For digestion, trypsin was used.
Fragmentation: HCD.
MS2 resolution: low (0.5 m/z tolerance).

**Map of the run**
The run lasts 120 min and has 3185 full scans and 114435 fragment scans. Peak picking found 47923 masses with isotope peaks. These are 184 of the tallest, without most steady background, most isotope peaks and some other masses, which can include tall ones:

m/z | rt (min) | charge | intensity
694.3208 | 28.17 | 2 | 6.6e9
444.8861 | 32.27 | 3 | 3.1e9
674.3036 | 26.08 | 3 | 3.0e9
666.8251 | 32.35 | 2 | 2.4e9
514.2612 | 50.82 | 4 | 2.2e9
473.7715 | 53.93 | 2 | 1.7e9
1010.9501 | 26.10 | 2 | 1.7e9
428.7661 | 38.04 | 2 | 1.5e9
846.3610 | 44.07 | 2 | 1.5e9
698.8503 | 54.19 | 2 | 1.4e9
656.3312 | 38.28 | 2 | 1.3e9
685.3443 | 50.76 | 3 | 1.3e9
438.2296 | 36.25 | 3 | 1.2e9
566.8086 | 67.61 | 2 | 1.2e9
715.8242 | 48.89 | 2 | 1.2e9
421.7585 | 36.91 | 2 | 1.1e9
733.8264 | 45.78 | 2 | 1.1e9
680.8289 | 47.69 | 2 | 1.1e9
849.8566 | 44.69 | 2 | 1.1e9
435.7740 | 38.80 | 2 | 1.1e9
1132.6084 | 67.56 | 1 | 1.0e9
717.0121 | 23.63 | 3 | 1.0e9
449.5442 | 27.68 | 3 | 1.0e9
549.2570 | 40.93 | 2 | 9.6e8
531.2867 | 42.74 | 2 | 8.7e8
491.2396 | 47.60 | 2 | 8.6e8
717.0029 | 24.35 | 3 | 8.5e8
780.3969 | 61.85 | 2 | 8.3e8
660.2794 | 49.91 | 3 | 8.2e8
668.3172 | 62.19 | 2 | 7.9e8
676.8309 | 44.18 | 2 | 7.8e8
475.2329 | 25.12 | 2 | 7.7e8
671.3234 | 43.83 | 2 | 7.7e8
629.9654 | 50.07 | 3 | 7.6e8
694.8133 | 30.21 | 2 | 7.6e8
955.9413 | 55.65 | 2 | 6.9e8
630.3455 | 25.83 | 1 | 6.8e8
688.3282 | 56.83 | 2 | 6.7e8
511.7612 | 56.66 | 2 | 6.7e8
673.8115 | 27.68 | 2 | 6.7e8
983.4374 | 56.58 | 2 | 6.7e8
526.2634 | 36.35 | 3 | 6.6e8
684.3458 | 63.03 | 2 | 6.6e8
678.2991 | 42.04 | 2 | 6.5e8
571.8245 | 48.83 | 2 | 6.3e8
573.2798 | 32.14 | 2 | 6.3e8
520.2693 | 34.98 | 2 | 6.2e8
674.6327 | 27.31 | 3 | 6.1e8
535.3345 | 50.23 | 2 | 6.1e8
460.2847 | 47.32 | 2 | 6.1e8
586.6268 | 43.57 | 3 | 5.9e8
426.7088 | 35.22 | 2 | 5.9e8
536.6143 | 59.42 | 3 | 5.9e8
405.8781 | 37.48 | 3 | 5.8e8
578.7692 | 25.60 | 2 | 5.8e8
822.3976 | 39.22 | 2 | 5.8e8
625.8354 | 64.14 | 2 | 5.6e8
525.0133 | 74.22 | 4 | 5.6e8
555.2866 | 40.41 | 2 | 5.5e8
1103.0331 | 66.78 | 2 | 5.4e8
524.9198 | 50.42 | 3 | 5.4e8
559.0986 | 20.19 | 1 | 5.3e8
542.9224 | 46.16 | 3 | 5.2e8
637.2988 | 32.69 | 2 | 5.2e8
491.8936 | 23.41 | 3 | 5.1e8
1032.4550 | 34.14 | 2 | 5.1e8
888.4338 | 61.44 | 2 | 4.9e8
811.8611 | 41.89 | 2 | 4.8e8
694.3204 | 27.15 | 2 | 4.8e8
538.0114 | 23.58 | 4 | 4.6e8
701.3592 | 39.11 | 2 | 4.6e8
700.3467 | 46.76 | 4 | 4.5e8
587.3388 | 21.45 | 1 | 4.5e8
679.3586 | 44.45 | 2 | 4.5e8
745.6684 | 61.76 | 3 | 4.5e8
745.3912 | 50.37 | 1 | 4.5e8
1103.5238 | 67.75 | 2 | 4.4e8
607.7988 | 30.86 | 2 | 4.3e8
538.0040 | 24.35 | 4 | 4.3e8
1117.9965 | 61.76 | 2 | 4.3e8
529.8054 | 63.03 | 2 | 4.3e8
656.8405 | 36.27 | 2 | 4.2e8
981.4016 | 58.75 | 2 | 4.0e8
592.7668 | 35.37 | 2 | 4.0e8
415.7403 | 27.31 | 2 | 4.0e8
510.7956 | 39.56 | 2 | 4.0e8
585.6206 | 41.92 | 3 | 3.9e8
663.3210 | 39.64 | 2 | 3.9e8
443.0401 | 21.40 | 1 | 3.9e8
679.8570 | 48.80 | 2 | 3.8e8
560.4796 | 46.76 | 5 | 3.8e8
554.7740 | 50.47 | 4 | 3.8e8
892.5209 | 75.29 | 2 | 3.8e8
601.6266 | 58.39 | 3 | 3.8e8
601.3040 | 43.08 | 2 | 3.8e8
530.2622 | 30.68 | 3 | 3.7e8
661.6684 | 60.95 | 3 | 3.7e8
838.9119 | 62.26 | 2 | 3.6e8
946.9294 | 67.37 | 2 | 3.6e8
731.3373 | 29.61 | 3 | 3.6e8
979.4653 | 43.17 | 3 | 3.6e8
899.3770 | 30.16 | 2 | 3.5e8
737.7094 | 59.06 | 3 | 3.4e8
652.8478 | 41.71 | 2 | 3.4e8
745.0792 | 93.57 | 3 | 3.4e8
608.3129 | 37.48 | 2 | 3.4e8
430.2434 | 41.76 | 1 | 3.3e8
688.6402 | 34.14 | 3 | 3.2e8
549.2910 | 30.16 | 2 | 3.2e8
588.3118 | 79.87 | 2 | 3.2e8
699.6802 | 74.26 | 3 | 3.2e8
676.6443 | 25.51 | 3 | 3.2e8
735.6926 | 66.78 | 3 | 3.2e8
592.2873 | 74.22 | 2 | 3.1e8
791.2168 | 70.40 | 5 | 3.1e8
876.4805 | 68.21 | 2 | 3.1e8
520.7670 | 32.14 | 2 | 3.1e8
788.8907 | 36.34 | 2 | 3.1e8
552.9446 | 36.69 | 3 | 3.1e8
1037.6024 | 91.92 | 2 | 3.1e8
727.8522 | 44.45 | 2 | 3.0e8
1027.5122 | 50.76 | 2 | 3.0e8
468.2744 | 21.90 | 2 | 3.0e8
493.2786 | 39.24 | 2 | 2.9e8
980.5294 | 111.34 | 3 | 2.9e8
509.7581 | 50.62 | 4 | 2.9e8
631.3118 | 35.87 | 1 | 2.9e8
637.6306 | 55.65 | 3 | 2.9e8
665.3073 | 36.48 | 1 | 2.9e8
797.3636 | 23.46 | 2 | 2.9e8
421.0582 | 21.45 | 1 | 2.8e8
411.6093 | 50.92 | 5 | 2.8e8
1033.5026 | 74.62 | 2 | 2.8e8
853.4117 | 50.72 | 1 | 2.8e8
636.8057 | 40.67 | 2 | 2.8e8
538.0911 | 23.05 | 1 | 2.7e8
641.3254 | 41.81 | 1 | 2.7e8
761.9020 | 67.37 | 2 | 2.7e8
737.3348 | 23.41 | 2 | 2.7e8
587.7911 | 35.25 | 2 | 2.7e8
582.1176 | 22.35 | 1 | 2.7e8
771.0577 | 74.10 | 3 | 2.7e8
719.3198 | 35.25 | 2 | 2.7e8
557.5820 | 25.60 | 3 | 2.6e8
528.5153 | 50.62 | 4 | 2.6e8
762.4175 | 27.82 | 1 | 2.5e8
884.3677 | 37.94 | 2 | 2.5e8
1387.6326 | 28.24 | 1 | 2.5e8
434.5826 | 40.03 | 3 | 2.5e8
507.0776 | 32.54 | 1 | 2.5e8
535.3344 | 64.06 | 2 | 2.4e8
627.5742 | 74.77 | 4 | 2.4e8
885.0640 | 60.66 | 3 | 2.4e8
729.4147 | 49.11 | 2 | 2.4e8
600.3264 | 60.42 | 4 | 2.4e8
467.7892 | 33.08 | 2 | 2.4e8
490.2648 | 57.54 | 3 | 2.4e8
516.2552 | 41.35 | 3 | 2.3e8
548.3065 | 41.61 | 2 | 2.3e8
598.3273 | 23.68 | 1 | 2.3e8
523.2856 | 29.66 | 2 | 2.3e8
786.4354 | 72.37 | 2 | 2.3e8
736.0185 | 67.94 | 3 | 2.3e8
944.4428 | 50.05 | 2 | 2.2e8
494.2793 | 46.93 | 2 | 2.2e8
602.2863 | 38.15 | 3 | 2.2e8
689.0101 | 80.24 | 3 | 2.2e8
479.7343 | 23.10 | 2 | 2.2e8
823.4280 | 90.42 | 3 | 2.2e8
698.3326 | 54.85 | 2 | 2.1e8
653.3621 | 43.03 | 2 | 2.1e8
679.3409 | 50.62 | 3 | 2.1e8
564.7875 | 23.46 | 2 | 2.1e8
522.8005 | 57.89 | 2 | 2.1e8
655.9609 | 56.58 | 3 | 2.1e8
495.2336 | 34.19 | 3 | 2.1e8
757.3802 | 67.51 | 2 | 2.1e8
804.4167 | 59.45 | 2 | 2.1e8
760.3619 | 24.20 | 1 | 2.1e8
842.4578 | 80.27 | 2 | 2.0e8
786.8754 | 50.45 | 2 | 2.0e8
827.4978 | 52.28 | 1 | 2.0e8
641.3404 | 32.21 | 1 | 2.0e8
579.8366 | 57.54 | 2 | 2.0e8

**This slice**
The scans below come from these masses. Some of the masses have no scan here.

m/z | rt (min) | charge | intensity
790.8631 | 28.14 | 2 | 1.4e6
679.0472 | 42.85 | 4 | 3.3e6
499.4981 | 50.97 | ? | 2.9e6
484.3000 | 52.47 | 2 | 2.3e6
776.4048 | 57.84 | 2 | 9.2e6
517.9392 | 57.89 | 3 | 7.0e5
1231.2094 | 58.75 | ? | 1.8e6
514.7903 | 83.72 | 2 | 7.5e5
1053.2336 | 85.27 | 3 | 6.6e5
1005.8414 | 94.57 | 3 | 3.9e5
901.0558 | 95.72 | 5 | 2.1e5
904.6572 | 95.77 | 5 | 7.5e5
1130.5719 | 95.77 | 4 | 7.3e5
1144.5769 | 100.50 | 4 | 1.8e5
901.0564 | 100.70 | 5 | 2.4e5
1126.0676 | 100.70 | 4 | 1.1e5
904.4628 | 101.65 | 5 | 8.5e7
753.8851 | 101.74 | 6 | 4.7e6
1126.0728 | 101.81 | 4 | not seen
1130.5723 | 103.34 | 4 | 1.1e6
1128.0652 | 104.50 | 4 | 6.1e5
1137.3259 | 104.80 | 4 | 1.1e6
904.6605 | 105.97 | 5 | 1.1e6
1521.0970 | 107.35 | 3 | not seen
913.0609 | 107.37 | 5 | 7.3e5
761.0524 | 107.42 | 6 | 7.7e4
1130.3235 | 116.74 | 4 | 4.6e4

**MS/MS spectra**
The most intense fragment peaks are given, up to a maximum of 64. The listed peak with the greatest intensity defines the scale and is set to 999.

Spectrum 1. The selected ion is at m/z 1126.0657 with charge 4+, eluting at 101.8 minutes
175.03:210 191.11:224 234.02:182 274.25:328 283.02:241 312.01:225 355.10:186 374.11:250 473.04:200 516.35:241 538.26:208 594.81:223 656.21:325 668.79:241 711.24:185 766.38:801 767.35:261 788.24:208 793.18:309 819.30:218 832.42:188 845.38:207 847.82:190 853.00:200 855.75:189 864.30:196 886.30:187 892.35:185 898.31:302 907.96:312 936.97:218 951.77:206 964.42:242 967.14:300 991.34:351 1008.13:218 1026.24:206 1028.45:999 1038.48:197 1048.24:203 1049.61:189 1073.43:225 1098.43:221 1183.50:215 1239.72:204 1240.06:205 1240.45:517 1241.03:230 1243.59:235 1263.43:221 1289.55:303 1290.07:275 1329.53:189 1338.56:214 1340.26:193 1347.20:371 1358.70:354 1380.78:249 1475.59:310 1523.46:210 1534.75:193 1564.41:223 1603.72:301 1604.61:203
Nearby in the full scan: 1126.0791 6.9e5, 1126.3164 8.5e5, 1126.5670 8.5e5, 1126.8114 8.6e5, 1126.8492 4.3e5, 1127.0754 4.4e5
Fragment annotation: nothing assigned
Peptide call: no confident match

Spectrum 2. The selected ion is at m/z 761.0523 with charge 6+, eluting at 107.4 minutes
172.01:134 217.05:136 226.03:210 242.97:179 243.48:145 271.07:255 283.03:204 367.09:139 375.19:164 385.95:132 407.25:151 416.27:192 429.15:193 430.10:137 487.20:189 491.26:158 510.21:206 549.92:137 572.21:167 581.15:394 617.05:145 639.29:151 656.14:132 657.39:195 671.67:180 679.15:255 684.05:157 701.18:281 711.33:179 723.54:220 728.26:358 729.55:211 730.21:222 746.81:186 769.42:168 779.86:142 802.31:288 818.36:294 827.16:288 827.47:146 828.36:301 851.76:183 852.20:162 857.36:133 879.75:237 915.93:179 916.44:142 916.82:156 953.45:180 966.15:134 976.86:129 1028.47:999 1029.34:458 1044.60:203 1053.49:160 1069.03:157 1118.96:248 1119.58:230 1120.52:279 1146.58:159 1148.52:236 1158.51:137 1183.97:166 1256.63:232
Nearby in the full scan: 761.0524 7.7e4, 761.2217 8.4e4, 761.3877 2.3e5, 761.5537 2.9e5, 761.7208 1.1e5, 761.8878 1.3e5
Fragment annotation: 818.36 = y6, 1028.47 = y8 +PI, 915.93 = y15 2+, 1118.96 = y18 2+ +NEY, 510.21 = b4, 581.15 = b5 +A, 728.26 = b6 +F, 491.26 = b9 2+ +VPG, 367.09 = a3, 953.45 = a9, 827.47 = b7 or y20 3+, 1029.34 = y8 isotope
Peptide call: (+43.01)-LHTDAFVPGQPFELQFLVLENEYQVFVNSKPIC(+57.02)QFAHR
Confidence: 40%
Competing matches: none found

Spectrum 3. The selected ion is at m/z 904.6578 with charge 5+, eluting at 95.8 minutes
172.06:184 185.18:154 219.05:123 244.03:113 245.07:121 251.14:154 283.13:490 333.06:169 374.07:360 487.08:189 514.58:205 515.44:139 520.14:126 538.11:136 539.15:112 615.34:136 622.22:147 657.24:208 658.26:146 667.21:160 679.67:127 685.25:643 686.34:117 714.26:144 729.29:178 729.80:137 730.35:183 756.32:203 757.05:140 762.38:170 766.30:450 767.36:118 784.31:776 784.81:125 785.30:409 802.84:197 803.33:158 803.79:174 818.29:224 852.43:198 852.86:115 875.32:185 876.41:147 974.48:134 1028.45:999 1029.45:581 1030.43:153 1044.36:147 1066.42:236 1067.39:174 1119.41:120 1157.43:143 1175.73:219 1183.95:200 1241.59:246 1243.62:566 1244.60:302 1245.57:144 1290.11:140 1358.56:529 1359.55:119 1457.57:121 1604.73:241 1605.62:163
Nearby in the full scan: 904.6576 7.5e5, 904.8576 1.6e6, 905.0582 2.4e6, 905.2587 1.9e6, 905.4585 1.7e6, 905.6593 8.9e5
Fragment annotation: 658.26 = y5, 818.29 = y6 +C(+57.02), 1028.45 = y8 +PI, 1243.62 = y10 +SK, 622.22 = y10 2+, 1358.56 = y11 +N(+0.98), 1457.57 = y12 +V, 729.29 = y12 2+, 1604.73 = y13 +F, 802.84 = y13 2+, 852.43 = y14 2+ +V, 1183.95 = y19 2+, 1290.11 = y21 2+ +VL, 251.14 = b2 +LH, 538.11 = b5 +TDA, 685.25 = b6 +F, 784.31 = b7 +V, 1066.42 = b10 +PGQ, 520.14 = b5-H2O, 667.21 = b6-H2O, 766.30 = b7-H2O, 657.24 = a6, 756.32 = a7, 686.34 = b6 isotope, 767.36 = b7-H2O isotope, 1029.45 = y8 isotope, 1067.39 = b10 isotope, 1244.60 = y10 isotope, 1359.55 = y11 isotope, 1605.62 = y13 isotope
Peptide call: LHTDAFVPGQPFELQFLVLENEYQVFVN(+0.98)SKPIC(+57.02)QFAHR
Confidence: 85%
Competing matches: none found

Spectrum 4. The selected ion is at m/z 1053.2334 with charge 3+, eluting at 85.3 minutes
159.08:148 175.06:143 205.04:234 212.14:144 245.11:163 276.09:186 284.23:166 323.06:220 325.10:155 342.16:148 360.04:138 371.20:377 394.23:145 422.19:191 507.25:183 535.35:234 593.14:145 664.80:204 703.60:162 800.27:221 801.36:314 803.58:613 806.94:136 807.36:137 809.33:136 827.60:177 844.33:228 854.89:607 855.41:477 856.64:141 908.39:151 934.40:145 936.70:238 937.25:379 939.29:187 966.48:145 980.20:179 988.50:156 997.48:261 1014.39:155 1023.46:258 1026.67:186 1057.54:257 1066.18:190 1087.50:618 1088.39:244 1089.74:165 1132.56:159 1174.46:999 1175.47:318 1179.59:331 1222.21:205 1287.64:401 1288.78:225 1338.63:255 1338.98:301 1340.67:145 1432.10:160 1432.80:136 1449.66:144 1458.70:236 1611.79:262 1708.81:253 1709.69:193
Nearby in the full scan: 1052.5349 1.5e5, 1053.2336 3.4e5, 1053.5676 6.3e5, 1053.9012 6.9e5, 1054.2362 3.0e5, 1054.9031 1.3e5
Fragment annotation: 175.06 = y1 +R, 371.20 = y3 +PV, 1087.50 = y10, 1174.46 = y11 +S, 1287.64 = y12 +L, 1611.79 = y15 +PQV, 1708.81 = y16 +P, 854.89 = y16 2+, 966.48 = b8, 1023.46 = b9 +G, 1179.59 = b11 +VG, 1449.66 = b14 +AAQ, 801.36 = b7-H2O, 1432.80 = b14-NH3, 159.08 = a2, 1088.39 = y10 isotope, 1175.47 = y11 isotope, 1288.78 = y12 isotope, 1709.69 = y16 isotope
Peptide call: SVFKPFIFGVGAAQPPQVLSPTFGAQDPVR
Confidence: 90%
Competing matches: none found

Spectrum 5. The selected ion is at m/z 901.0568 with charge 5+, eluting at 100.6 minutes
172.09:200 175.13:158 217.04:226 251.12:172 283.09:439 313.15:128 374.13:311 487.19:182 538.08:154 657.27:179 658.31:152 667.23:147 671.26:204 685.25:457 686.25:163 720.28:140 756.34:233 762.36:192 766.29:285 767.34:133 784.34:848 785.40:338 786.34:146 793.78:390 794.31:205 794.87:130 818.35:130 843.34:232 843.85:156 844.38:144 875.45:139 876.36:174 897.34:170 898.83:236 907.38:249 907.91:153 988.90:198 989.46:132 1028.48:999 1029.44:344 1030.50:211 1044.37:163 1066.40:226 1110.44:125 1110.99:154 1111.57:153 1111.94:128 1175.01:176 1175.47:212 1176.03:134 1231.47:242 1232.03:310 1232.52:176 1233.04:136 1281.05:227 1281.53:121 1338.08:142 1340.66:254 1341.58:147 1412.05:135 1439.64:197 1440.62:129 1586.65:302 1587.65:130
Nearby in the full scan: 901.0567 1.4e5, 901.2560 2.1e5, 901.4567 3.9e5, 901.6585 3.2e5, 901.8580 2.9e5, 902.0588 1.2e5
Relative to scan 3, the neutral mass is about 18.01 Da lighter. Shared peaks include that scan's b2, b5, b6, b7, b10, y5, y6 and y8. Shifted by that mass, divided by the ion's charge: scan 3's y11 to 1340.66, y13 to 1586.65, y13 2+ to 793.78, y14 2+ to 843.34, y21 2+ to 1281.05.
Fragment annotation: 175.13 = y1 +R, 658.31 = y5, 818.35 = y6 +C(+57.02), 1028.48 = y8 +PI, 1340.66 = y11 +N(-17.03)SK, 1586.65 = y13 +FV, 793.78 = y13 2+, 843.34 = y14 2+ +V, 907.38 = y15 2+ +Q, 988.90 = y16 2+ +Y, 1110.44 = y18 2+ +NE, 1175.47 = y19 2+ +E, 1232.03 = y20 2+ +L, 1281.05 = y21 2+ +V, 1338.08 = y22 2+ +L, 251.12 = b2 +LH, 538.08 = b5 +TDA, 685.25 = b6 +F, 784.34 = b7 +V, 1066.40 = b10 +PGQ, 667.23 = b6-H2O, 766.29 = b7-H2O, 657.27 = a6, 756.34 = a7, 720.28 = b13 2+ or y12 2+, 1439.64 = y12 or b13, 686.25 = b6 isotope, 767.34 = b7-H2O isotope, 785.40 = b7 isotope, 1029.44 = y8 isotope, 1341.58 = y11 isotope, 1587.65 = y13 isotope
Peptide call: LHTDAFVPGQPFELQFLVLENEYQVFVN(-17.03)SKPIC(+57.02)QFAHR
Confidence: 70%
Competing matches: none found

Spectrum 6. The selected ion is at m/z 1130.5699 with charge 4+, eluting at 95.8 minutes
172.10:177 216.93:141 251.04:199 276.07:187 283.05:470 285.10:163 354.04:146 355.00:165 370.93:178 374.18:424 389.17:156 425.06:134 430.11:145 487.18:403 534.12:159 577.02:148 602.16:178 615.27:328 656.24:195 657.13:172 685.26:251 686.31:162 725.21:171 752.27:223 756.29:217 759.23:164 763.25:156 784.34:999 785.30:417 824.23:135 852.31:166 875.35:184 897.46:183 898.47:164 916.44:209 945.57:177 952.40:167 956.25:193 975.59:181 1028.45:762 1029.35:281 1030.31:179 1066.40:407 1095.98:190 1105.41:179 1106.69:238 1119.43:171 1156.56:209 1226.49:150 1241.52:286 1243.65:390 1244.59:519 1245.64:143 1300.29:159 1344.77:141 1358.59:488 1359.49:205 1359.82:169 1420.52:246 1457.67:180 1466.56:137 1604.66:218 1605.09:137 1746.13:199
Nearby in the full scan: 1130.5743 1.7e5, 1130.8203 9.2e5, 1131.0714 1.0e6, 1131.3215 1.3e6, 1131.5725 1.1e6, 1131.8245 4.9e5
Same neutral mass as scan 3, at another charge and at about the same time. Shared peaks include that scan's b7, b10, y8, y10, y11, y12, y13 and y14 2+.
Fragment annotation: 1028.45 = y8, 1156.56 = y9 +K, 1243.65 = y10 +S, 1358.59 = y11 +N(+0.98), 1457.67 = y12 +V, 1604.66 = y13 +F, 852.31 = y14 2+ +V, 916.44 = y15 2+ +Q, 1420.52 = y23 2+, 1605.09 = y26 2+ +ELQ, 251.04 = b2 +LH, 685.26 = b6, 784.34 = b7 +V, 1066.40 = b10 +PGQ, 656.24 = b12 2+ +PF, 1344.77 = b23 2+, 1746.13 = b30 2+, 1226.49 = y10-NH3, 756.29 = a7, 1119.43 = y18 2+ or y27 3+, 785.30 = b7 isotope, 1029.35 = y8 isotope, 1359.49 = y11 isotope
Peptide call: LHTDAFVPGQPFELQFLVLENEYQVFVN(+0.98)SKPIC(+57.02)QFAHR
Confidence: 85%
Competing matches: none found

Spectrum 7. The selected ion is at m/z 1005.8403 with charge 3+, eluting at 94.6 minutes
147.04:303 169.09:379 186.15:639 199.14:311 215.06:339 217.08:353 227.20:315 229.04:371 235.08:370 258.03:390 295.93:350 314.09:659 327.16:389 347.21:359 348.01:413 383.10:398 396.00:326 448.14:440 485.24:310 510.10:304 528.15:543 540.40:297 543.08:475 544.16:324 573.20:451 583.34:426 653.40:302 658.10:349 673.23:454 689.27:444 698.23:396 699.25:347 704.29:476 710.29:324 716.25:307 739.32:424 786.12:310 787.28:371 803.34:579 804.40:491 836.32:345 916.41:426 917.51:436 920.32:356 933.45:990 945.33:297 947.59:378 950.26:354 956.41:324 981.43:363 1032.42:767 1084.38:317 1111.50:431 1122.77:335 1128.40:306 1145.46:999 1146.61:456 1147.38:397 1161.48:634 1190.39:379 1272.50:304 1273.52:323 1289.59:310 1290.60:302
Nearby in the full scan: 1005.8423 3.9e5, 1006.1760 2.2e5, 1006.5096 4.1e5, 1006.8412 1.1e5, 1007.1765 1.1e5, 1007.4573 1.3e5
Fragment annotation: 147.04 = y1 +K, 347.21 = y3 +AE, 448.14 = y4 +T, 689.27 = y6 +QL, 933.45 = y8 +ED, 1032.42 = y9 +V, 1161.48 = y10 +E, 1289.59 = y11 +Q, 945.33 = y17 2+, 704.29 = b7, 803.34 = b8 +V, 916.41 = b9 +L, 573.20 = b6-H2O, 1290.60 = y11 isotope
Peptide call: GGELSM(+15.99)LVLLPSEVDGLQEVEDQLTAEK
Confidence: 90%
Competing matches: none found

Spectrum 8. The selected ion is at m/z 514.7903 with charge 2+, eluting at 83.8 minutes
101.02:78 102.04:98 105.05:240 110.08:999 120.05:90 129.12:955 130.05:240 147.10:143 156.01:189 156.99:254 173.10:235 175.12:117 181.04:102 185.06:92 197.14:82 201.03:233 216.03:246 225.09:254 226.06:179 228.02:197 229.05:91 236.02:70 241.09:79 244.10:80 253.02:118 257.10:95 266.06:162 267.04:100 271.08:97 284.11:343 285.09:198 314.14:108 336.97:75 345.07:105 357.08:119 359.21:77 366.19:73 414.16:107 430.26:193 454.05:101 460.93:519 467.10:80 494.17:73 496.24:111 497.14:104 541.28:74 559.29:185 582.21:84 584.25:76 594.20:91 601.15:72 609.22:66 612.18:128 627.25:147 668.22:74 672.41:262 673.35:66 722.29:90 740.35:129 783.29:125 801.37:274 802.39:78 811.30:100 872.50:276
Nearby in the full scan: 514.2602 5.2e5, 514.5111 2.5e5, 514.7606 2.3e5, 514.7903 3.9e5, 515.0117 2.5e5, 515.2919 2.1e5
Fragment annotation: 175.12 = y1 +R, 359.21 = y3 +AL, 430.26 = y4 +A, 559.29 = y5 +E, 672.41 = y6 +L, 336.97 = y6 2+, 801.37 = y7 +E, 872.50 = y8 +A, 156.99 = b1 +(+43.01)-L, 228.02 = b2 +A, 357.08 = b3 +E, 541.28 = y5-H2O, 129.12 = a1, 673.35 = y6 isotope, 802.39 = y7 isotope
Peptide call: (+43.01)-LAELEAALR
Confidence: 85%
Competing matches: none found

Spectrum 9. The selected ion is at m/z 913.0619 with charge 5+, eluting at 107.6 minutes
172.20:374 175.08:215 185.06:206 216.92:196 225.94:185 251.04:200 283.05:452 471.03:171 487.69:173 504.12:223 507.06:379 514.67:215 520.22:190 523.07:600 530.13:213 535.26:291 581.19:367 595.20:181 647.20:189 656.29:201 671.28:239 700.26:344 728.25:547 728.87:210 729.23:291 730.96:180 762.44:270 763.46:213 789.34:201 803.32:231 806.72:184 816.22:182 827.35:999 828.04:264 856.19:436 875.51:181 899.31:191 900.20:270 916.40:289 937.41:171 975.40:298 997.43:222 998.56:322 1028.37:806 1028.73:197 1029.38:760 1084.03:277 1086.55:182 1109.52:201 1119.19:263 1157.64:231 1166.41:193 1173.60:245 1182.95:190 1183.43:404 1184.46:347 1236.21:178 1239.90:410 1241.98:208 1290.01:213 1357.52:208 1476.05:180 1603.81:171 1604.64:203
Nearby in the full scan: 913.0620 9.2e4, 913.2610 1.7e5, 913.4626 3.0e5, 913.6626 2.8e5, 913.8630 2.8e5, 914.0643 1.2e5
Fragment annotation: nothing assigned
Peptide call: not identified

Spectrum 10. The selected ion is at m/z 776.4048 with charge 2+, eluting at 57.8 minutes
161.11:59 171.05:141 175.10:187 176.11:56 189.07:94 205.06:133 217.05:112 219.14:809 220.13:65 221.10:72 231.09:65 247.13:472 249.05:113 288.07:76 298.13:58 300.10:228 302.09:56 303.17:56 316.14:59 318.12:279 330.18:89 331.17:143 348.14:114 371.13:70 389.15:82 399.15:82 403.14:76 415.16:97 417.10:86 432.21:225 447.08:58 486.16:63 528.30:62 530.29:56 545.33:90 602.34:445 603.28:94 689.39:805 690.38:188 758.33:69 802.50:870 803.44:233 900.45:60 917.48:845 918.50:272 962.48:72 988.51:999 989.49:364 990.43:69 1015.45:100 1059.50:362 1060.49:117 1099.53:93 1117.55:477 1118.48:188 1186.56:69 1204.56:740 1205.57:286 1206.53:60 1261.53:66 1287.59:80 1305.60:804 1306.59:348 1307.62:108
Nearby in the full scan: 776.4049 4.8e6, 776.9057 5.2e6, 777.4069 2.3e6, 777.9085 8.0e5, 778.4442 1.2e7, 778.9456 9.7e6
Fragment annotation: 175.10 = y1 +R, 331.17 = y3 +GV, 432.21 = y4 +T, 545.33 = y5 +I, 602.34 = y6 +G, 689.39 = y7 +S, 802.50 = y8 +L, 917.48 = y9 +D, 988.51 = y10 +A, 1117.55 = y11 +E, 1204.56 = y12 +S, 1305.60 = y13 +T, 247.13 = b2 +VF, 348.14 = b3 +T, 415.16 = y4-NH3, 528.30 = y5-NH3, 900.45 = y9-NH3, 1099.53 = y11-H2O, 1186.56 = y12-H2O, 1287.59 = y13-H2O, 330.18 = b3-H2O, 417.10 = b4-H2O, 1261.53 = b13-NH3, 219.14 = a2, 603.28 = y6 isotope, 690.38 = y7 isotope, 803.44 = y8 isotope, 918.50 = y9 isotope, 989.49 = y10 isotope, 1118.48 = y11 isotope, 1205.57 = y12 isotope, 1306.59 = y13 isotope
Peptide call: VFTSEADLSGITGVR
Confidence: 99%
Competing matches: none found

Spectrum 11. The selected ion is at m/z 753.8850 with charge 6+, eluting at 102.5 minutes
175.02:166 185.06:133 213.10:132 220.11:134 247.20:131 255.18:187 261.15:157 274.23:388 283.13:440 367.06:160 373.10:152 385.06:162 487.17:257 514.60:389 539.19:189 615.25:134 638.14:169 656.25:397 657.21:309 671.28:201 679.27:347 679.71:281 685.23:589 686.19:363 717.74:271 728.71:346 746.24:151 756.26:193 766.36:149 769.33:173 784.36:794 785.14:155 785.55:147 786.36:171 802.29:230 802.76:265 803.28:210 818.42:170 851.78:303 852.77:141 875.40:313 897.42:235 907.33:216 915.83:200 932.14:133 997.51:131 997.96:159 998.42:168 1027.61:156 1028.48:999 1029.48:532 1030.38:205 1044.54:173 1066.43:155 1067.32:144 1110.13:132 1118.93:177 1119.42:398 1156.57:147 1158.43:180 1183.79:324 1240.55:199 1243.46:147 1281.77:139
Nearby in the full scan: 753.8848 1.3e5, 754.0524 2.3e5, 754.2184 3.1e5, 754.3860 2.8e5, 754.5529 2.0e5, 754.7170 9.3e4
Relative to scan 6, the neutral mass is about 0.98 Da lighter. The peaks in common include scan 6's b6, b7, b10, b12 2+, y8, y9 and y10.
Fragment annotation: 175.02 = y1 +R, 818.42 = y6, 1028.48 = y8 +PI, 1156.57 = y9 +K, 1243.46 = y10 +S, 679.27 = y11 2+ +N, 997.51 = y16 2+, 1183.79 = y19 2+ +ENE, 1240.55 = y20 2+ +L, 1119.42 = y27 3+, 685.23 = b6, 784.36 = b7 +V, 1066.43 = b10 +PGQ, 656.25 = b12 2+ +PF, 766.36 = b7-H2O, 1029.48 = y8 isotope
Peptide call: LHTDAFVPGQPFELQFLVLENEYQVFVNSKPIC(+57.02)QFAHR
Confidence: 99%
Competing matches: none found

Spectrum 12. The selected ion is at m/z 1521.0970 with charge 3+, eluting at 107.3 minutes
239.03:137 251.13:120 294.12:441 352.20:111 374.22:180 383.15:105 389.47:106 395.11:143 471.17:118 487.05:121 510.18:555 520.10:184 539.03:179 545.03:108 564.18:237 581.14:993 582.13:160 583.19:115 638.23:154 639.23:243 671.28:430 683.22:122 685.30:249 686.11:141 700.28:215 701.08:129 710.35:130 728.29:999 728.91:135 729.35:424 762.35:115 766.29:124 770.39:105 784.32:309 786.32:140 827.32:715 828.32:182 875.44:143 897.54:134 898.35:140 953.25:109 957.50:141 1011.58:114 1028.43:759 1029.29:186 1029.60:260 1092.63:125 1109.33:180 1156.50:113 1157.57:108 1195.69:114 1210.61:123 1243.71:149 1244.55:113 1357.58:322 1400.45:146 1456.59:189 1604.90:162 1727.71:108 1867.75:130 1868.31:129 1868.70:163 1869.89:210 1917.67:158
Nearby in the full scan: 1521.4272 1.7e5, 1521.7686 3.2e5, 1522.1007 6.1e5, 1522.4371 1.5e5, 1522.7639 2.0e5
Fragment annotation: 383.15 = y3 +AHR, 1028.43 = y8, 1156.50 = y9 +K, 1243.71 = y10 +S, 1357.58 = y11 +N, 1456.59 = y12 +V, 728.91 = y12 2+, 1604.90 = y26 2+, 1867.75 = y31 2+, 1917.67 = y32 2+ +V, 294.12 = b2 +(+43.01)-LH, 395.11 = b3 +T, 510.18 = b4 +D, 581.14 = b5 +A, 728.29 = b6 +F, 827.32 = b7 +V, 1109.33 = b10 +PGQ, 710.35 = b6-H2O, 700.28 = a6, 582.13 = b5 isotope, 828.32 = b7 isotope, 1029.29 = y8 isotope, 1244.55 = y10 isotope
Peptide call: (+43.01)-LHTDAFVPGQPFELQFLVLENEYQVFVNSKPIC(+57.02)QFAHR
Confidence: 40%
Competing matches: none found

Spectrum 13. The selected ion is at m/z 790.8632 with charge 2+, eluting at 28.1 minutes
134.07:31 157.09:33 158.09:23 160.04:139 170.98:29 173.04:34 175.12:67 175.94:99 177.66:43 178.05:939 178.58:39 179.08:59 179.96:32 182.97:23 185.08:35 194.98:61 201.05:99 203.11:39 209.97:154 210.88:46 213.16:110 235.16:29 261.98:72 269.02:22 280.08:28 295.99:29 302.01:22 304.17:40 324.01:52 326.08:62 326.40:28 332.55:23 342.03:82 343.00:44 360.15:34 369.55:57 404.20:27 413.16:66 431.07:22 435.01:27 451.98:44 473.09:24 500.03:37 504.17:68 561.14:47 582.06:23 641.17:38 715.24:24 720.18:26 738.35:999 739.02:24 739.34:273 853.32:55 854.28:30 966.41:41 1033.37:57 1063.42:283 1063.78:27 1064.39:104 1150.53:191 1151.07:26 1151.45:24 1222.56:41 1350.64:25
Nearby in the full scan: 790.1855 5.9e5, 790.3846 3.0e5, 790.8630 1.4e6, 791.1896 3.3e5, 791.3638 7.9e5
Fragment annotation: 175.12 = y1 +R, 304.17 = y2 +E, 504.17 = y4 +AE, 641.17 = y5 +H, 738.35 = y6 +P, 853.32 = y7 +D, 966.41 = y8 +L, 1063.42 = y9 +P, 1150.53 = y10 +S, 1350.64 = y12 +EA, 360.15 = b3 +ETE, 431.07 = b4 +A, 157.09 = y1-H2O, 213.16 = b2-H2O, 342.03 = b3-H2O, 413.16 = b4-H2O, 203.11 = a2, 854.28 = y7 isotope
Peptide call: ETEASPLDPHAEER
Confidence: 99%
Competing matches: none found

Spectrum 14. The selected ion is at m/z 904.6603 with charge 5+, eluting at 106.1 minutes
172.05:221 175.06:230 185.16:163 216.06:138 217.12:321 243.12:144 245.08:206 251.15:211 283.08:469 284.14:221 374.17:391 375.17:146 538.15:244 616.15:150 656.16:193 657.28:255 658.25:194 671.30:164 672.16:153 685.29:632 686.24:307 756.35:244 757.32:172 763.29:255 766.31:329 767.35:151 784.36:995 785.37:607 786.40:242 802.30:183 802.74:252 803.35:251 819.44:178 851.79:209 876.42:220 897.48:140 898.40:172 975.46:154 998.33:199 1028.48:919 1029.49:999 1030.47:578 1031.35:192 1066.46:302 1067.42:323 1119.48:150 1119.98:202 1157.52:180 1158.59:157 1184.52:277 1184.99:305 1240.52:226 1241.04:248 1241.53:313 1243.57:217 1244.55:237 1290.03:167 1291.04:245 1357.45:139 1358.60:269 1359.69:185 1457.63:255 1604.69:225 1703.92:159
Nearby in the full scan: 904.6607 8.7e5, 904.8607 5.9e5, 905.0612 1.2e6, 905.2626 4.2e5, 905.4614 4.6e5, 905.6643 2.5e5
The same precursor as scan 3, but 10 min later. A modification may sit on another residue here, which would move the fragments between the two sites. Recurring here: that scan's b5, b6, b7, b10, y11, y12, y13 and y21 2+.
Fragment annotation: 175.06 = y1 +R, 819.44 = y6, 1029.49 = y8 +PI, 1157.52 = y9 +K, 1244.55 = y10 +S, 1358.60 = y11 +N, 1457.63 = y12 +V, 1604.69 = y13 +F, 1703.92 = y14 +V, 1184.52 = y19 2+, 1241.04 = y20 2+ +L, 1290.03 = y21 2+ +V, 898.40 = y22 3+ +L, 251.15 = b2 +LH, 538.15 = b5 +TDA, 685.29 = b6 +F, 784.36 = b7 +V, 1066.46 = b10 +PGQ, 802.30 = y6-NH3, 766.31 = b7-H2O, 657.28 = a6, 756.35 = a7, 1119.48 = y18 2+ or y27 3+, 686.24 = b6 isotope, 767.35 = b7-H2O isotope, 785.37 = b7 isotope, 1030.47 = y8 isotope, 1158.59 = y9 isotope, 1359.69 = y11 isotope
Peptide call: LHTDAFVPGQPFELQFLVLENEYQVFVNSKPIC(+57.02)Q(+0.98)FAHR
Confidence: 65%
Competing matches: LHTDAFVPGQPFELQFLVLENEYQVFVN(+0.98)SKPIC(+57.02)QFAHR, probability 15%; LHTDAFVPGQPFELQFLVLENEYQVFVNSKPIC(+57.02)QFAHR isolated at M+1, probability 5%

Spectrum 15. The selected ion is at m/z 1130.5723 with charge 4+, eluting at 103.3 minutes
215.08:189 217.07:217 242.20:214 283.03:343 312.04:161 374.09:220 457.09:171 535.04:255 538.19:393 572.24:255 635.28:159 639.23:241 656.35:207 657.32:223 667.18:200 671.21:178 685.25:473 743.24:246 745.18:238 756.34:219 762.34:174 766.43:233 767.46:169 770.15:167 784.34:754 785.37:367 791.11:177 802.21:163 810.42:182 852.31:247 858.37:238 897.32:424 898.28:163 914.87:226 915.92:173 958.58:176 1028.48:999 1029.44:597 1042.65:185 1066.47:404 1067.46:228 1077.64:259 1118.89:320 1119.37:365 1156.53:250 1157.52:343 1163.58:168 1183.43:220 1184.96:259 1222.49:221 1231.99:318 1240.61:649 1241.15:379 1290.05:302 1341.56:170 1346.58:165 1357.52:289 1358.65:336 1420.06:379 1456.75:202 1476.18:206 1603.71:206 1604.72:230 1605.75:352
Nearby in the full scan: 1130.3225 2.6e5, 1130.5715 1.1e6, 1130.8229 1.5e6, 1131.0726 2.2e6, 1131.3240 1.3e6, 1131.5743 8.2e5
The same neutral mass as scan 3, at another charge, but 8 min later. A modification may sit on another residue here, which would move the fragments between the two sites. Recurring here: that scan's b5, b6, b7, b10, y8 and y21 2+.
Fragment annotation: 312.04 = y2 +HR, 1028.48 = y8, 1156.53 = y9 +K, 1357.52 = y11 +NS, 1456.75 = y12 +V, 1603.71 = y13 +F, 1240.61 = y20 2+, 1290.05 = y21 2+ +V, 1346.58 = y22 2+ +L, 1420.06 = y23 2+ +F, 1605.75 = y26 2+ +ELQ, 538.19 = b5, 685.25 = b6 +F, 784.34 = b7 +V, 1066.47 = b10 +PGQ, 1163.58 = b11 +P, 914.87 = b16 2+, 667.18 = b6-H2O, 657.32 = a6, 756.34 = a7, 785.37 = b7 isotope, 1029.44 = y8 isotope, 1067.46 = b10 isotope
Peptide call: LHTDAFVPGQPFELQFLVLEN(+0.98)EYQVFVNSKPIC(+57.02)QFAHR
Confidence: 55%
Competing matches: LHTDAFVPGQPFELQFLVLENEYQVFVNSKPIC(+57.02)QFAHR isolated at M+1, probability 25%; LHTDAFVPGQPFELQFLVLENEYQ(+0.98)VFVNSKPIC(+57.02)QFAHR, probability 5%

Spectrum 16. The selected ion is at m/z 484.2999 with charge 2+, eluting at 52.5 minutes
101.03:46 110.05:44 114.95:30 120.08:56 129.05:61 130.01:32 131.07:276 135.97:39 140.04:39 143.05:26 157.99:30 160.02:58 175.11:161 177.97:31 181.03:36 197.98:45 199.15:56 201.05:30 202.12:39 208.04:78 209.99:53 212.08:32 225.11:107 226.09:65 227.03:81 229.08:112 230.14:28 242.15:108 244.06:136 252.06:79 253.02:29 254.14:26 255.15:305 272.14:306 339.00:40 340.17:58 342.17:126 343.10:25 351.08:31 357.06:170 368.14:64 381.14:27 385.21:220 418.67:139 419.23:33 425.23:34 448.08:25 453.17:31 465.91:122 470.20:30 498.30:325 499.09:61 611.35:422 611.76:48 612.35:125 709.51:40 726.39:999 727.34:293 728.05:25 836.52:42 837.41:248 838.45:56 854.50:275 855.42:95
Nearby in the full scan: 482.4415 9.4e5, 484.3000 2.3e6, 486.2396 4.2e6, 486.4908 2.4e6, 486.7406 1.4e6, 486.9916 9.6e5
Fragment annotation: 175.11 = y1 +R, 272.14 = y2 +P, 385.21 = y3 +L, 498.30 = y4 +L, 611.35 = y5 +L, 726.39 = y6 +D, 854.50 = y7 +Q, 242.15 = b2 +IQ, 357.06 = b3 +D, 470.20 = b4 +L, 255.15 = y2-NH3, 836.52 = y7-H2O, 837.41 = y7-NH3, 225.11 = b2-NH3, 340.17 = b3-NH3, 453.17 = b4-NH3, 727.34 = y6 isotope, 838.45 = y7-NH3 isotope, 855.42 = y7 isotope
Peptide call: IQDLLLPR
Confidence: 99%
Competing matches: none found

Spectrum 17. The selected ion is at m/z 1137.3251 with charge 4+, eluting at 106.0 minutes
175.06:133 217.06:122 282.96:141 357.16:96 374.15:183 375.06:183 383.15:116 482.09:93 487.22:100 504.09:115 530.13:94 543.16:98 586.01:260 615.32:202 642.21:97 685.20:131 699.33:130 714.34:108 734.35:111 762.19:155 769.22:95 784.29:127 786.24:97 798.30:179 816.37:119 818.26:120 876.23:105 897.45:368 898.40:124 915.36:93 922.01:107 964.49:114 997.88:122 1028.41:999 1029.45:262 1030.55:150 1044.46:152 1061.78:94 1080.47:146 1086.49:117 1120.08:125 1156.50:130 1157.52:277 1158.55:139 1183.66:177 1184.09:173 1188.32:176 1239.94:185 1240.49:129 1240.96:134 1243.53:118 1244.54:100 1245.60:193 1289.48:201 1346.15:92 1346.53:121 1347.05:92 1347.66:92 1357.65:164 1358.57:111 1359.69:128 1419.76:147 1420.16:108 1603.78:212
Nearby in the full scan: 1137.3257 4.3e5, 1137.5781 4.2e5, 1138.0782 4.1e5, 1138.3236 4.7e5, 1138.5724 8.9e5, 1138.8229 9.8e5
Fragment annotation: nothing assigned
Peptide call: no peptide assigned

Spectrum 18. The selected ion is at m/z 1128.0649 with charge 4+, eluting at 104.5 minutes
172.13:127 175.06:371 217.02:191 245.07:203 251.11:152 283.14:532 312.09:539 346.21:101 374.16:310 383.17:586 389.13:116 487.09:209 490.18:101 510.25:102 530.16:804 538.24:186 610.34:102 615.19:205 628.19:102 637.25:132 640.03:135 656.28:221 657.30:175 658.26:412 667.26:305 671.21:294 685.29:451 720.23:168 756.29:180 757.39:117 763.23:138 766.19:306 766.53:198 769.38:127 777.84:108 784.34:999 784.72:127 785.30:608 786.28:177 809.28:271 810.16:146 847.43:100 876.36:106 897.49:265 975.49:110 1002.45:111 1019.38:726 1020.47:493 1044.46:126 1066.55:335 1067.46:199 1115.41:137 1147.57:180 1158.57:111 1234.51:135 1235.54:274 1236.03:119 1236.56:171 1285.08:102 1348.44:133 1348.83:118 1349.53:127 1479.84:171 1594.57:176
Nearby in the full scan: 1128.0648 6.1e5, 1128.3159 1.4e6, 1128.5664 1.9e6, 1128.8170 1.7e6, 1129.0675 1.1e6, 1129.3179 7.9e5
Against scan 11, this peptide measures about 9.04 Da lighter. The peaks in common include scan 11's b6, b7, b10, b12 2+ and y1. Moved by the same mass, divided by the ion's charge: scan 11's y6 to 809.28, y8 to 1019.38, y9 to 1147.57, y10 to 1234.51, y20 2+ to 1235.54.
Fragment annotation: 175.06 = y1 +R, 312.09 = y2 +H, 383.17 = y3 +A, 530.16 = y4 +F, 658.26 = y5 +Q, 809.28 = y6 +C(+47.98), 1019.38 = y8 +PI, 1147.57 = y9 +K, 1234.51 = y10 +S, 847.43 = y14 2+, 1235.54 = y20 2+, 1285.08 = y21 2+ +V, 251.11 = b2 +LH, 538.24 = b5 +TDA, 685.29 = b6 +F, 784.34 = b7 +V, 1066.55 = b10 +PGQ, 656.28 = b12 2+ +PF, 720.23 = b13 2+ +E, 1002.45 = y8-NH3, 667.26 = b6-H2O, 510.25 = a5 or y8 2+, 1348.44 = y34 3+ or y11, 810.16 = y6 isotope, 1020.47 = y8 isotope, 1067.46 = b10 isotope
Peptide call: LHTDAFVPGQPFELQFLVLENEYQVFVNSKPIC(+47.98)QFAHR
Confidence: 90%
Competing matches: none found

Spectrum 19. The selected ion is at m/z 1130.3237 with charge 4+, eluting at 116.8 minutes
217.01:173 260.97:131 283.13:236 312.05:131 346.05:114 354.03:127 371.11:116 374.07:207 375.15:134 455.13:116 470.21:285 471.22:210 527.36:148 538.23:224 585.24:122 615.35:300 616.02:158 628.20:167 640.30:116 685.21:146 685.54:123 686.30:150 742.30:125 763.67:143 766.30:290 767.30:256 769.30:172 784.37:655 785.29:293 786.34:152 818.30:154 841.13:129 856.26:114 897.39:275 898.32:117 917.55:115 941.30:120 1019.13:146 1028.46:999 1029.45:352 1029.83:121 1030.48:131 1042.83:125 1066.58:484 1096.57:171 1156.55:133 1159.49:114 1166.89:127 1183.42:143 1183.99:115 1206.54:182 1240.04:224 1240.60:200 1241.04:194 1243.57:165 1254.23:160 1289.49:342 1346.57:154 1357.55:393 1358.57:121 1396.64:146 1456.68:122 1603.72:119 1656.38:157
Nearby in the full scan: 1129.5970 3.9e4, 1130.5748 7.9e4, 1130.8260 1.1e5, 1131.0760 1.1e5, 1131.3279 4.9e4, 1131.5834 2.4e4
Same neutral mass as scan 11, at another charge, but 14 min later. The peaks in common include that scan's b6, b7, b10, y6, y8, y9, y10 and y19 2+.
Fragment annotation: 312.05 = y2 +HR, 818.30 = y6, 1028.46 = y8 +PI, 1156.55 = y9 +K, 1243.57 = y10 +S, 1357.55 = y11 +N, 1456.68 = y12 +V, 1603.72 = y13 +F, 1183.42 = y19 2+, 1240.04 = y20 2+ +L, 1289.49 = y21 2+ +V, 1346.57 = y22 2+ +L, 538.23 = b5, 685.21 = b6 +F, 784.37 = b7 +V, 470.21 = b9 2+ +PG, 1066.58 = b10 +Q, 841.13 = b15 2+, 640.30 = y5-H2O, 766.30 = b7-H2O, 1254.23 = b22-H2O 2+, 785.29 = b7 isotope, 1029.45 = y8 isotope, 1358.57 = y11 isotope
Peptide call: LHTDAFVPGQPFELQFLVLENEYQVFVNSKPIC(+57.02)QFAHR
Confidence: 90%
Competing matches: none found

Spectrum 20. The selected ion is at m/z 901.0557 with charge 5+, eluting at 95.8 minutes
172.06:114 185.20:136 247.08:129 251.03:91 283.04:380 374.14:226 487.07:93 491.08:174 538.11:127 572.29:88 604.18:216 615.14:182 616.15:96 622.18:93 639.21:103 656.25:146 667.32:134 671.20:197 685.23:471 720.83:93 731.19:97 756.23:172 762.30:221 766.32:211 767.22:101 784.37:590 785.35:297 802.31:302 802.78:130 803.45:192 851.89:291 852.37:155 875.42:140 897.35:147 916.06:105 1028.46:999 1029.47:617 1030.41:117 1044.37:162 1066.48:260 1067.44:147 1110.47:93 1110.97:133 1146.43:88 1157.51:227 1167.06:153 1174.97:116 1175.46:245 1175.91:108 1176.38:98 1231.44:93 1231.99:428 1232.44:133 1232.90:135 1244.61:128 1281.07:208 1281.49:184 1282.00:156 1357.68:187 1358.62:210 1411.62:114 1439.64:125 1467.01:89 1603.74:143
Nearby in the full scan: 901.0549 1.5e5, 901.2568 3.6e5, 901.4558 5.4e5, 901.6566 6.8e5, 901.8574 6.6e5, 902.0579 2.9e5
Relative to scan 19, the neutral mass is about 17.02 Da lighter. The peaks in common include that scan's b5, b6, b7, b10, y8, y11 and y13. Moved by the same mass, divided by the ion's charge: that scan's y20 2+ to 1231.99, y21 2+ to 1281.07.
Fragment annotation: 1028.46 = y8, 1357.68 = y11 +NSK, 1603.74 = y13 +FV, 802.31 = y13 2+, 851.89 = y14 2+ +V, 916.06 = y15 2+ +Q, 1110.47 = y18 2+ +N(-17.03)EY, 1175.46 = y19 2+ +E, 1231.99 = y20 2+ +L, 1281.07 = y21 2+ +V, 251.03 = b2 +LH, 538.11 = b5 +TDA, 685.23 = b6 +F, 784.37 = b7 +V, 1066.48 = b10 +PGQ, 656.25 = b12 2+ +PF, 1439.64 = b13 +E, 720.83 = b13 2+, 667.32 = b6-H2O, 766.32 = b7-H2O, 767.22 = b7-H2O isotope, 785.35 = b7 isotope, 1029.47 = y8 isotope, 1067.44 = b10 isotope
Peptide call: LHTDAFVPGQPFELQFLVLEN(-17.03)EYQVFVNSKPIC(+57.02)QFAHR
Confidence: 60%
Competing matches: LHTDAFVPGQPFELQFLVLENEYQ(-17.03)VFVNSKPIC(+57.02)QFAHR, probability 10%
Same sequence; the site is what is uncertain.

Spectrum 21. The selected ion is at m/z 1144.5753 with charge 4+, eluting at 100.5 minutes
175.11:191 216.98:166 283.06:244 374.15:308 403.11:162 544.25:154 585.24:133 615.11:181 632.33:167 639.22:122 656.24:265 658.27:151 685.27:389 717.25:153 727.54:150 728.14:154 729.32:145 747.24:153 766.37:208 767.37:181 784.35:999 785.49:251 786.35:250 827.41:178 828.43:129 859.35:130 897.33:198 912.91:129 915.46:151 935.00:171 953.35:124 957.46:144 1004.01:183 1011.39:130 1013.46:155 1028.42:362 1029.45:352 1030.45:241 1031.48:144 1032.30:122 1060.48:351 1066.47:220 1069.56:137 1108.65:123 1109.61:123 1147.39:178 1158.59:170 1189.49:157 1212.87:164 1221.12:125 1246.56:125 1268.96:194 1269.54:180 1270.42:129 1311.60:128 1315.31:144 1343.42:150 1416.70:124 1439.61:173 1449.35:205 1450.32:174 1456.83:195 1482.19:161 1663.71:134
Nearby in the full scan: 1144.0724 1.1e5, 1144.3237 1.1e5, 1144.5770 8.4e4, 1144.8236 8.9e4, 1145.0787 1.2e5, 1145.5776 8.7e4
Fragment annotation: 175.11 = y1 +R, 658.27 = y5, 1028.42 = y8 +PIC(+57.02), 1456.83 = y12, 1268.96 = y20 2+, 685.27 = b6, 784.35 = b7 +V, 1066.47 = b10 +PGQ, 656.24 = b12 2+ +PF, 1439.61 = b13 +E, 766.37 = b7-H2O, 1663.71 = b15-NH3, 785.49 = b7 isotope
Peptide call: LHTDAFVPGQPFELQFLVLENE(+57.02)YQVFVNSKPIC(+57.02)QFAHR
Confidence: 25%
Competing matches: LHTDAFVPGQPFELQFLVLE(+57.02)NEYQVFVNSKPIC(+57.02)QFAHR, probability 10%
Same sequence; the site is what is uncertain.

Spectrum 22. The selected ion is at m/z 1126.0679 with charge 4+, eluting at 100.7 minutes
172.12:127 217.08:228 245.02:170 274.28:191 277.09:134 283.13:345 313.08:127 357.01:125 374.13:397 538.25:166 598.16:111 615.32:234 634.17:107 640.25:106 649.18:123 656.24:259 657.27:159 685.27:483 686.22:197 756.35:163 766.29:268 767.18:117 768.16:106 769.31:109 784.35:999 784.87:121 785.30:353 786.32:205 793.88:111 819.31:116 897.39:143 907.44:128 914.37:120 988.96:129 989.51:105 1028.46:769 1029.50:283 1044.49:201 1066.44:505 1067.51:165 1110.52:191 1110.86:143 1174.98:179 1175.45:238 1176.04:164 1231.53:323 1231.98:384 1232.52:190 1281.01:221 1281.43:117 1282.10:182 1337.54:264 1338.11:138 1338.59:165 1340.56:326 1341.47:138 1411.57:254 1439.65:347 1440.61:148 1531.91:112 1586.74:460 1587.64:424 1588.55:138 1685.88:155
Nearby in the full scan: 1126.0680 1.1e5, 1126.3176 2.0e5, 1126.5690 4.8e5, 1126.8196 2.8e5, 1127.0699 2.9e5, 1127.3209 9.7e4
Fragment annotation: nothing assigned
Peptide call: no peptide assigned

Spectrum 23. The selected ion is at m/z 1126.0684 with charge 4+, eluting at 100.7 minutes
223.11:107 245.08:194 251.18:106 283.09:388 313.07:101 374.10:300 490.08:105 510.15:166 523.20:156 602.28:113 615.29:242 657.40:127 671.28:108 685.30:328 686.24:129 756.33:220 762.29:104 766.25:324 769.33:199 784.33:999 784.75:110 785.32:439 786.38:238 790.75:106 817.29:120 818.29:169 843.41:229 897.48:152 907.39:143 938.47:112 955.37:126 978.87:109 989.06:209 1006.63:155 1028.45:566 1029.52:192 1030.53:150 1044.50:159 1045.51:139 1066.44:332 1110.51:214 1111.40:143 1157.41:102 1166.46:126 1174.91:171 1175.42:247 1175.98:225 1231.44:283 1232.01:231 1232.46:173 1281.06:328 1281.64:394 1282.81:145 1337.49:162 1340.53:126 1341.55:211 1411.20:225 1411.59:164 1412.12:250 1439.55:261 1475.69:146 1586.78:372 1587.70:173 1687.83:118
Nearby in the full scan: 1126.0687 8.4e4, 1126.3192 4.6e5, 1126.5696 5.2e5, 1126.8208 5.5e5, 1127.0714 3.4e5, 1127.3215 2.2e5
Compared with scan 19, this peptide measures about 17.02 Da lighter. Shared peaks include scan 19's b6, b7, b10, y6 and y8. Shifted by that mass, divided by the ion's charge: that scan's y11 to 1340.53, y13 to 1586.78, y20 2+ to 1231.44, y21 2+ to 1281.06.
Fragment annotation: 818.29 = y6, 1028.45 = y8 +PI, 1340.53 = y11 +N(-17.03)SK, 1586.78 = y13 +FV, 843.41 = y14 2+ +V, 907.39 = y15 2+ +Q, 989.06 = y16 2+ +Y, 1110.51 = y18 2+ +NE, 1175.42 = y19 2+ +E, 1231.44 = y20 2+ +L, 1281.06 = y21 2+ +V, 1337.49 = y22 2+ +L, 1411.20 = y23 2+ +F, 1475.69 = y24 2+ +Q, 251.18 = b2 +LH, 685.30 = b6, 784.33 = b7 +V, 938.47 = b9 +PG, 1066.44 = b10 +Q, 766.25 = b7-H2O, 223.11 = a2, 756.33 = a7, 1439.55 = b13 or y12, 686.24 = b6 isotope, 1029.52 = y8 isotope, 1587.70 = y13 isotope
Peptide call: LHTDAFVPGQPFELQFLVLENEYQVFVN(-17.03)SKPIC(+57.02)QFAHR
Confidence: 70%
Competing matches: none found

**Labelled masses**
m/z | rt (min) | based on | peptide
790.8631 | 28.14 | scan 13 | ETEASPLDPHAEER
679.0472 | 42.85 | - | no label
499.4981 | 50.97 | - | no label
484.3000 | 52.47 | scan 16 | IQDLLLPR
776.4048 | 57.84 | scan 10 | VFTSEADLSGITGVR
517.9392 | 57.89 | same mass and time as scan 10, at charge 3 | VFTSEADLSGITGVR
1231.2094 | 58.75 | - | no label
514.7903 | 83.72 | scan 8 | (+43.01)-LAELEAALR
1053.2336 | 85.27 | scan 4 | SVFKPFIFGVGAAQPPQVLSPTFGAQDPVR
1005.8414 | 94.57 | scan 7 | GGELSM(+15.99)LVLLPSEVDGLQEVEDQLTAEK
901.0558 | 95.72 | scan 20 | LHTDAFVPGQPFELQFLVLEN(-17.03)EYQVFVNSKPIC(+57.02)QFAHR (uncertain)
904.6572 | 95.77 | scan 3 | LHTDAFVPGQPFELQFLVLENEYQVFVN(+0.98)SKPIC(+57.02)QFAHR
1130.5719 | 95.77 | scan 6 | LHTDAFVPGQPFELQFLVLENEYQVFVN(+0.98)SKPIC(+57.02)QFAHR
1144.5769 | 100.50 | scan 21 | LHTDAFVPGQPFELQFLVLENE(+57.02)YQVFVNSKPIC(+57.02)QFAHR (only a guess)
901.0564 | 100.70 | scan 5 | LHTDAFVPGQPFELQFLVLENEYQVFVN(-17.03)SKPIC(+57.02)QFAHR (uncertain)
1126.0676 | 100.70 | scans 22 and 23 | LHTDAFVPGQPFELQFLVLENEYQVFVN(-17.03)SKPIC(+57.02)QFAHR (uncertain)
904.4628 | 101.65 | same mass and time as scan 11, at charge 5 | LHTDAFVPGQPFELQFLVLENEYQVFVNSKPIC(+57.02)QFAHR
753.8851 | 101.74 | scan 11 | LHTDAFVPGQPFELQFLVLENEYQVFVNSKPIC(+57.02)QFAHR
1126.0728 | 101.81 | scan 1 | no label
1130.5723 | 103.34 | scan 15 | LHTDAFVPGQPFELQFLVLEN(+0.98)EYQVFVNSKPIC(+57.02)QFAHR (modification uncertain)
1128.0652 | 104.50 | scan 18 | LHTDAFVPGQPFELQFLVLENEYQVFVNSKPIC(+47.98)QFAHR
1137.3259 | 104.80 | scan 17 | no label
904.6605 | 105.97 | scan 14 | LHTDAFVPGQPFELQFLVLENEYQVFVNSKPIC(+57.02)Q(+0.98)FAHR (modification uncertain)
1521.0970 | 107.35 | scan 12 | (+43.01)-LHTDAFVPGQPFELQFLVLENEYQVFVNSKPIC(+57.02)QFAHR (only a guess)
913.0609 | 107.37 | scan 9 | no label
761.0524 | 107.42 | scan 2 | (+43.01)-LHTDAFVPGQPFELQFLVLENEYQVFVNSKPIC(+57.02)QFAHR (only a guess)
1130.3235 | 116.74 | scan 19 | LHTDAFVPGQPFELQFLVLENEYQVFVNSKPIC(+57.02)QFAHR